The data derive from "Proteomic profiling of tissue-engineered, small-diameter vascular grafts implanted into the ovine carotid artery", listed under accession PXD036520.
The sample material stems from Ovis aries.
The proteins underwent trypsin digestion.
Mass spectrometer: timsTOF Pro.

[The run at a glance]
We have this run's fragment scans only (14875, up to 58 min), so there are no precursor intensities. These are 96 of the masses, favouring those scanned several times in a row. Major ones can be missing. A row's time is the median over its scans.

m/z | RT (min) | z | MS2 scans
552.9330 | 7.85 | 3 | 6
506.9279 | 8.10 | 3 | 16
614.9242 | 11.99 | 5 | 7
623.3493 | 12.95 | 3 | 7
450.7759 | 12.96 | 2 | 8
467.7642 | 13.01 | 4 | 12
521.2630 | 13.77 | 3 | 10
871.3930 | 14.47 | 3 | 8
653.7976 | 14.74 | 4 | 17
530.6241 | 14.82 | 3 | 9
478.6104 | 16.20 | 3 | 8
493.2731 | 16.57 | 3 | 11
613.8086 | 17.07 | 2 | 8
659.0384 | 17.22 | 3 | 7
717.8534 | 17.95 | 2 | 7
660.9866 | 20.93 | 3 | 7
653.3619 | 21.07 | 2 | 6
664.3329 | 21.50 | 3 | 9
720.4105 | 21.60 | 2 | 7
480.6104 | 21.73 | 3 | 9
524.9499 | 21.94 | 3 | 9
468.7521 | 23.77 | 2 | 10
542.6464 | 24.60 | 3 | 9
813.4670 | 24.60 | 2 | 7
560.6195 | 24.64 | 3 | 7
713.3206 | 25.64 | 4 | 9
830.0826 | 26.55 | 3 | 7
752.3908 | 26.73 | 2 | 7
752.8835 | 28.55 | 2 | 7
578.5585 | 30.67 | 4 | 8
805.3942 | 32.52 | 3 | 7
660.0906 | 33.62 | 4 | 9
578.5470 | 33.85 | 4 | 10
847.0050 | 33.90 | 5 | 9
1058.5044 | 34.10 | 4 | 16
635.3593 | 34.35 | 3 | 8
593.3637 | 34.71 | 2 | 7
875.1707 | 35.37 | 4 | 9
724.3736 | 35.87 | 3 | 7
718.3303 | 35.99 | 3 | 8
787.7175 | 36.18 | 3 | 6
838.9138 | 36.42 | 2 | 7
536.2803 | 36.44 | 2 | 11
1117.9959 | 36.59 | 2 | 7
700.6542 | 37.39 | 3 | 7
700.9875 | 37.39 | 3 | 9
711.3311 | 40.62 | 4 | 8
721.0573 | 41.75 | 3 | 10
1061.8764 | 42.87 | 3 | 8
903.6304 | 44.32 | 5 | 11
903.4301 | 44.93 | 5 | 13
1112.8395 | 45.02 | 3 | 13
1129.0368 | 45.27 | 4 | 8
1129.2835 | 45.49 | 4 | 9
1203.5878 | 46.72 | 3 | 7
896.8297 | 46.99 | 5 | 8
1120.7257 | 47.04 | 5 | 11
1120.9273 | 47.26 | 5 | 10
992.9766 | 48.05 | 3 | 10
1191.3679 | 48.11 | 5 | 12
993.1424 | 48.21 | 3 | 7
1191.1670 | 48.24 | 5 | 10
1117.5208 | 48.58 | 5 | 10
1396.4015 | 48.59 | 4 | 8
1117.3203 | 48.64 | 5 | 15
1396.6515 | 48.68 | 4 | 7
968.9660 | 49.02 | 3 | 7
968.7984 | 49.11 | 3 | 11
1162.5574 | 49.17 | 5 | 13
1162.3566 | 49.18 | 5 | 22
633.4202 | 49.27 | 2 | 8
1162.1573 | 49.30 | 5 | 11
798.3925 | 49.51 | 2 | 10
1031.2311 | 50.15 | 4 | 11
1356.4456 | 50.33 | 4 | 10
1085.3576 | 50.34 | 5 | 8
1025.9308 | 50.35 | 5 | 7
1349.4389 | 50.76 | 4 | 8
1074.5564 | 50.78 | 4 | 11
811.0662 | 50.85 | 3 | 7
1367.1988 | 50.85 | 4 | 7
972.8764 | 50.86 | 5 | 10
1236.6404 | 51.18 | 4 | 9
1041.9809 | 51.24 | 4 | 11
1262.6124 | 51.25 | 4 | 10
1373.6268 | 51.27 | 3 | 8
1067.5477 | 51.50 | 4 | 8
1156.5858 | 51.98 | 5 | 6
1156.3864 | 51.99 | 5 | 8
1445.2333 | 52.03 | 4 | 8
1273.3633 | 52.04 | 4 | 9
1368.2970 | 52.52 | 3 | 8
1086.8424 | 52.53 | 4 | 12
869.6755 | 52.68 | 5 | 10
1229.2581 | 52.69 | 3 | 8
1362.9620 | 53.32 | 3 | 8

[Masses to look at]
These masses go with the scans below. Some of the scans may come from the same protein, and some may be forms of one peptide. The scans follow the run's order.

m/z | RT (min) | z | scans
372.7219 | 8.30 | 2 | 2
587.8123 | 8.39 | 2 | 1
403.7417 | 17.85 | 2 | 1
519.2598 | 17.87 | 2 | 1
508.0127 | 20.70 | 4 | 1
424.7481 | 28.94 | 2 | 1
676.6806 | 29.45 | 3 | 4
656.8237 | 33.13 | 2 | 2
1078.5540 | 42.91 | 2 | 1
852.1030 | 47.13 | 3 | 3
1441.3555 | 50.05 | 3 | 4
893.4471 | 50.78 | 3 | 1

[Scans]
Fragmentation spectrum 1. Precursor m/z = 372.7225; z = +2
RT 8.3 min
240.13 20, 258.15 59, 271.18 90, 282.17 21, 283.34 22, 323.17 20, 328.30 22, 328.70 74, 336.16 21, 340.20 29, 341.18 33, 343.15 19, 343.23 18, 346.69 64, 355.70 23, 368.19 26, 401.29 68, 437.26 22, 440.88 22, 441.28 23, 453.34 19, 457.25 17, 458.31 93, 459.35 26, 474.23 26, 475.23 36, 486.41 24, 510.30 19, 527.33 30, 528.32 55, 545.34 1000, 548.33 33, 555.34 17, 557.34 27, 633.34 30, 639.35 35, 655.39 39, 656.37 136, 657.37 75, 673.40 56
Sequence: AQSGLIR
How sure: 0.98
Peak assignments: y(2)-NH3 = 271.18; y(3) = 401.29; y(4)-NH3 = 441.28; y(4) = 458.31; y(5)-H2O = 527.33; y(5)-NH3 = 528.32; y(5) = 545.34; y(6)-H2O = 655.39; y(6)-NH3 = 656.37; y(6) = 673.40

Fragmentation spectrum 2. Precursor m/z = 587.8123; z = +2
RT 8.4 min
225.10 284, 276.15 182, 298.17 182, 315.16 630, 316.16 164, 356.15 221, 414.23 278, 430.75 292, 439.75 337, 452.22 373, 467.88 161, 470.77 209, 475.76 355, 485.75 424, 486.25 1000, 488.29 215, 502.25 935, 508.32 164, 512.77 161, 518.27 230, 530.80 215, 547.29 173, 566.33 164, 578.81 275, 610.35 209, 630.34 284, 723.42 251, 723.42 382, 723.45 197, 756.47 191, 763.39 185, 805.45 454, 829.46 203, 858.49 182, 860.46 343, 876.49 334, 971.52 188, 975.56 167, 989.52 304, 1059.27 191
Sequence: SVQVMKPEEK
How sure: 0.98
Peak assignments: y(2) = 276.15; b(3) = 315.16; b(4) = 414.23; y(8)-H2O 2+ = 485.75; y(8)-NH3 2+ = 486.25; y(4) = 502.25; precursor-H2O 2+ = 578.81; y(5) = 630.34; y(7) = 860.46

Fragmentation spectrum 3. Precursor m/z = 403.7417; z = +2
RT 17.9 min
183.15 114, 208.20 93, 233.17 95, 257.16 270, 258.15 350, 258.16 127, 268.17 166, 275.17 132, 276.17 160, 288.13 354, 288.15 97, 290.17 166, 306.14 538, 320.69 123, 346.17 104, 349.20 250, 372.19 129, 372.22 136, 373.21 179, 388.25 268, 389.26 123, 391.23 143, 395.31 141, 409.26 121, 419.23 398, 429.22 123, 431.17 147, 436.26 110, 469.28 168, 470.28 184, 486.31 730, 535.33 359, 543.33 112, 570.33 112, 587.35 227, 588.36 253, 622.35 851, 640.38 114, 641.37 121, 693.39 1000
Sequence: IASFLQK
How sure: 0.99
Peak assignments: y(2)-H2O = 257.16; y(2)-NH3 = 258.15; y(4) 2+ = 268.17; y(2) = 275.17; int. ASF-H2O = 288.13; int. ASF = 306.14; y(3) = 388.25; a(4) = 391.23; b(4) = 419.23; y(4) = 535.33; y(5) = 622.35; y(6) = 693.39

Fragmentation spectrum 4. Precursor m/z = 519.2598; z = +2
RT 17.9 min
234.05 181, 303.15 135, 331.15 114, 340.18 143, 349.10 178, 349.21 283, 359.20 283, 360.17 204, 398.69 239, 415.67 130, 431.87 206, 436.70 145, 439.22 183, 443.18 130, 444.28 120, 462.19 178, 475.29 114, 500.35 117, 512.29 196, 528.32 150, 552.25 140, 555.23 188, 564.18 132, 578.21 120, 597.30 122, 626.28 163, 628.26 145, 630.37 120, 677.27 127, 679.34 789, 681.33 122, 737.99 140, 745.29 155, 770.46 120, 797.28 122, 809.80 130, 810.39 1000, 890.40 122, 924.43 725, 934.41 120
Sequence: INMC[+57.0215]GLTTK
How sure: 0.99
Peak assignments: int. C[+57.0215]GL = 331.15; y(6) 2+ = 340.18; int. MC[+57.0215]G = 349.10; y(3) = 349.21; y(4)-H2O = 444.28; y(6) = 679.34; y(7) = 810.39; y(8) = 924.43

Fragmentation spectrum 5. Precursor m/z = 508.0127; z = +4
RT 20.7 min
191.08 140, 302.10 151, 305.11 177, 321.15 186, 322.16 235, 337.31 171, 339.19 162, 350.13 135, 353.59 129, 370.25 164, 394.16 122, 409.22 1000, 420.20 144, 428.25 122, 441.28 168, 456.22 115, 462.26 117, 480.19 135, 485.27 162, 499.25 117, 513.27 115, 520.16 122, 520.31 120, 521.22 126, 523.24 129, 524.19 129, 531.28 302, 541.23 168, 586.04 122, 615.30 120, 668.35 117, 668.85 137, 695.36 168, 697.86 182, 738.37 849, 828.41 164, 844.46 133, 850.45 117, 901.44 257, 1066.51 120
Sequence: KLSSDYGVLKEDEGVAYR
How sure: 0.90
Peak assignments: int. DEG = 302.10; y(2)-NH3 = 321.15; y(3) = 409.22; b(5)-H2O = 513.27; b(5) = 531.28; b(12) 2+ = 668.35; b(12) 2+ isotope = 668.85; b(8) = 850.45; y(9) = 1066.51

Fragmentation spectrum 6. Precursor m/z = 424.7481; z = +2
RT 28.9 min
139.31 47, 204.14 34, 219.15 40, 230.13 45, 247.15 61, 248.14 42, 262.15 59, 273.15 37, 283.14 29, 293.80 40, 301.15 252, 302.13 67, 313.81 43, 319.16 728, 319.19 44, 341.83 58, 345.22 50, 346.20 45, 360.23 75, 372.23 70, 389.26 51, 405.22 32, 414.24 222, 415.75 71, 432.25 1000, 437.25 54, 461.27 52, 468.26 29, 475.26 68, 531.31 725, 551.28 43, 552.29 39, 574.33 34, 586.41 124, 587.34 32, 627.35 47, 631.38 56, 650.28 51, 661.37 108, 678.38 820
Sequence: GLFVIDGK
How sure: 0.99
Peak assignments: y(2) = 204.14; y(3)-H2O = 301.15; y(3)-NH3 = 302.13; y(3) = 319.16; int. LFV = 360.23; y(4)-H2O = 414.24; y(4) = 432.25; int. FVID = 475.26; y(5) = 531.31; b(6)-H2O = 627.35; y(6)-NH3 = 661.37; y(6) = 678.38

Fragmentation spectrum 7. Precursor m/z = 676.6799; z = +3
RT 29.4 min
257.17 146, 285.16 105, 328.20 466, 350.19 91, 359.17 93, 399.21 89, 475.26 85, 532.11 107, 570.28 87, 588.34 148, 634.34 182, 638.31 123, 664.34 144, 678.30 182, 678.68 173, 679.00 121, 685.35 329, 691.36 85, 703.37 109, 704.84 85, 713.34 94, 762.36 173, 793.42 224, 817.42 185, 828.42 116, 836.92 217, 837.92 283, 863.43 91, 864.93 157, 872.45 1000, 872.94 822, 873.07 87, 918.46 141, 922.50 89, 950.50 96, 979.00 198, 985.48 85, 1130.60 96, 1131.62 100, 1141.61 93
Sequence: AGGVASGFNHVLTNDLTAQR
How sure: 0.99
Peak assignments: b(4) = 285.16; y(4) = 475.26; y(5) = 588.34; y(11) 2+ = 634.34; y(6)-H2O = 685.35; y(12) 2+ = 691.36; y(6) = 703.37; y(14) 2+ = 793.42; y(7) = 817.42; y(15)-NH3 2+ = 828.42; y(15) 2+ = 836.92; b(18) 2+ = 863.43; y(16) 2+ = 872.45; y(8) = 918.46; y(18) 2+ = 950.50; y(19) 2+ = 979.00; y(10) = 1130.60

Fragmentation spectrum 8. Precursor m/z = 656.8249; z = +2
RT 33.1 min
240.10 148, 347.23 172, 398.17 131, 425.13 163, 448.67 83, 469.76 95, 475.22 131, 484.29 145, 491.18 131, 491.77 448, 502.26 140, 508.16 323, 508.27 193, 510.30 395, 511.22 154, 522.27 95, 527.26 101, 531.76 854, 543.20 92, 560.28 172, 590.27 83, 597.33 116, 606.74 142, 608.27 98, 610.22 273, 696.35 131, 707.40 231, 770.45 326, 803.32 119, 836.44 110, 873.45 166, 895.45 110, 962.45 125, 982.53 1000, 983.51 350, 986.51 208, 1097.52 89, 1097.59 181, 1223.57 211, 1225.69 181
Sequence: TDNPDIFYSLK
How sure: 0.90
Peak assignments: y(3) = 347.23; y(8) 2+ = 491.77; y(4) = 510.30; b(5) = 543.20; y(6) = 770.45; y(8) = 982.53

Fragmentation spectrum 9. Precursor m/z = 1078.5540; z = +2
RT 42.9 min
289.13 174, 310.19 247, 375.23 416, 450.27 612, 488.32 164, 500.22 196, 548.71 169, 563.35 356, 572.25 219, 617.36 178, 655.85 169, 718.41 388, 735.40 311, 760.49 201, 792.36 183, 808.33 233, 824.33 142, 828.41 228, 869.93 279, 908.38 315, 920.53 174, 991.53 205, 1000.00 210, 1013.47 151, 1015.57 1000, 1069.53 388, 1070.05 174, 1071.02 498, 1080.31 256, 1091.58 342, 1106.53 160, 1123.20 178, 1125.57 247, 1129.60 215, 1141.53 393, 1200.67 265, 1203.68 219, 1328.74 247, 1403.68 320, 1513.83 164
Sequence: C[+39.9949]KDIGSALQANPSLTELSLR
How sure: 0.35
Peak assignments: y(4) = 488.32; b(4) = 500.22; y(5) = 617.36; y(12)-H2O 2+ = 655.85; y(6) = 718.41; b(8) = 828.41; y(9) = 1015.57; precursor-NH3 2+ = 1070.05; b(11) = 1141.53; y(11) = 1200.67; y(12) = 1328.74

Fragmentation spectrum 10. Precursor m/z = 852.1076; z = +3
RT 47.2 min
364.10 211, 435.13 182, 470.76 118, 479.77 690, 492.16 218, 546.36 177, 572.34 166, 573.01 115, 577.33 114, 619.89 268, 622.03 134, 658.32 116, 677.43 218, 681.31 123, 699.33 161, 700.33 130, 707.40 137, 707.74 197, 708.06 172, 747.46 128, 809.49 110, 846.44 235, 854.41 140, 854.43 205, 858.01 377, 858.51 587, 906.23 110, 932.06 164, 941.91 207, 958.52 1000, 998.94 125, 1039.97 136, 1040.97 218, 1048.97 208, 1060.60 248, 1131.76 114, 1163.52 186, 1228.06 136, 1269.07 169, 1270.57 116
Sequence: C[+39.9949]GYAGSNFPEHIFPALVGRPIIR
How sure: 0.40
Peak assignments: b(3) = 364.10; b(4) = 435.13; b(5) = 492.16; y(10) 2+ = 546.36; y(11) 2+ = 619.89; y(14) 2+ = 809.49; precursor-NH3 3+ = 846.44; y(15) 2+ = 858.01; y(15) 2+ isotope = 858.51; y(19) 2+ = 1060.60

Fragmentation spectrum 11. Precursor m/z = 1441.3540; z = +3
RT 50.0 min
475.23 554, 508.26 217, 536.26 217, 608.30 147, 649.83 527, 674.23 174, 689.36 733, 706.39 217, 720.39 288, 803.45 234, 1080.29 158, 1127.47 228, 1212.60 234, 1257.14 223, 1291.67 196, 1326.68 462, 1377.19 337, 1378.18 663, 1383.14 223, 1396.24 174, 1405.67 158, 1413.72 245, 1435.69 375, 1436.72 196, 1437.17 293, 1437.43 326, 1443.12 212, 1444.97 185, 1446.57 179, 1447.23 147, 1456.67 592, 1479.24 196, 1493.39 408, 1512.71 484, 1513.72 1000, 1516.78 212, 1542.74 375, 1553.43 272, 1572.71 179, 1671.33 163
Sequence: LC[+57.0215]YVALDFEQEMATAASSSSLEKSYELPDGQVITIGNER
How sure: 0.60
Peak assignments: y(4) = 475.23; b(4) = 536.26; y(12) 2+ = 649.83; y(6) = 689.36; y(13) 2+ = 706.39; b(6) = 720.39; b(25)-NH3 2+ = 1383.14; precursor-NH3 3+ = 1435.69; b(27) 2+ = 1512.71

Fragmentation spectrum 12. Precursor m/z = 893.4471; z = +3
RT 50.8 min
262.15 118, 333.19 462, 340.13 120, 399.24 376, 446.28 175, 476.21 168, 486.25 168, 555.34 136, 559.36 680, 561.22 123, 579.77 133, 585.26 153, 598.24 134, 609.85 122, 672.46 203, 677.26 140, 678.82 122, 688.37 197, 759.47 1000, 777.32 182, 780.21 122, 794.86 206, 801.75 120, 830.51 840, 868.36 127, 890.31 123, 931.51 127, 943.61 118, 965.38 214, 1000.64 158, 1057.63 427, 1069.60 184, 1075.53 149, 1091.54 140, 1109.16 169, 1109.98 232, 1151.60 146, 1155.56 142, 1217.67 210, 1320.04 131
Sequence: VLWVGDC[+57.0215]ELTNSSC[+57.0215]GGLASLLLASR
How sure: 0.90
Peak assignments: y(2) = 262.15; y(3) = 333.19; b(3) = 399.24; y(4) = 446.28; y(5) = 559.36; y(7) = 759.47; y(8) = 830.51; y(9) = 943.61; y(11) = 1057.63; b(10)-H2O = 1155.56; y(12) = 1217.67

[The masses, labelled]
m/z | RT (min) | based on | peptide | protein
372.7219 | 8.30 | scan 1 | AQSGLIR | Adenylyl cyclase-associated protein (A0A836APE0)
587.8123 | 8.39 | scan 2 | SVQVMKPEEK | Thiol proteinase inhibitor (A0A6P3E6V8)
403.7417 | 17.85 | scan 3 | IASFLQK | Thiol proteinase inhibitor (A0A6P3E6V8)
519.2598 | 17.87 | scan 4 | INMC[+57.0215]GLTTK | GOT1
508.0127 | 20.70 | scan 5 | KLSSDYGVLKEDEGVAYR | PRDX2
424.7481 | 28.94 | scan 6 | GLFVIDGK | PRDX2
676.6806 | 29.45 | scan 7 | AGGVASGFNHVLTNDLTAQR | SCIN
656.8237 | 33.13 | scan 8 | TDNPDIFYSLK | Thiol proteinase inhibitor (A0A6P3E6V8)
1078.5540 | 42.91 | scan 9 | C[+39.9949]KDIGSALQANPSLTELSLR (only a guess) | RNH1, if the peptide is right
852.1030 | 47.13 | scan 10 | C[+39.9949]GYAGSNFPEHIFPALVGRPIIR (only a guess) | ACTR2, if the peptide is right
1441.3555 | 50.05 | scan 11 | LC[+57.0215]YVALDFEQEMATAASSSSLEKSYELPDGQVITIGNER (uncertain) | ACTB, if the peptide is right
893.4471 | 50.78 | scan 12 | VLWVGDC[+57.0215]ELTNSSC[+57.0215]GGLASLLLASR | RNH1

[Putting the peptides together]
- Scans 2, 3 and 8: 3 peptides of Thiol proteinase inhibitor (JEQ12_001510, A0A6P3E6V8). These scans cover residues 64-74, 240-246 and 389-398 of its 436 residues.
- Scans 5 and 6: 2 peptides of Peroxiredoxin 2 (PRDX2, A0AC11D8D1). These scans cover residues 113-138 of its 201 residues.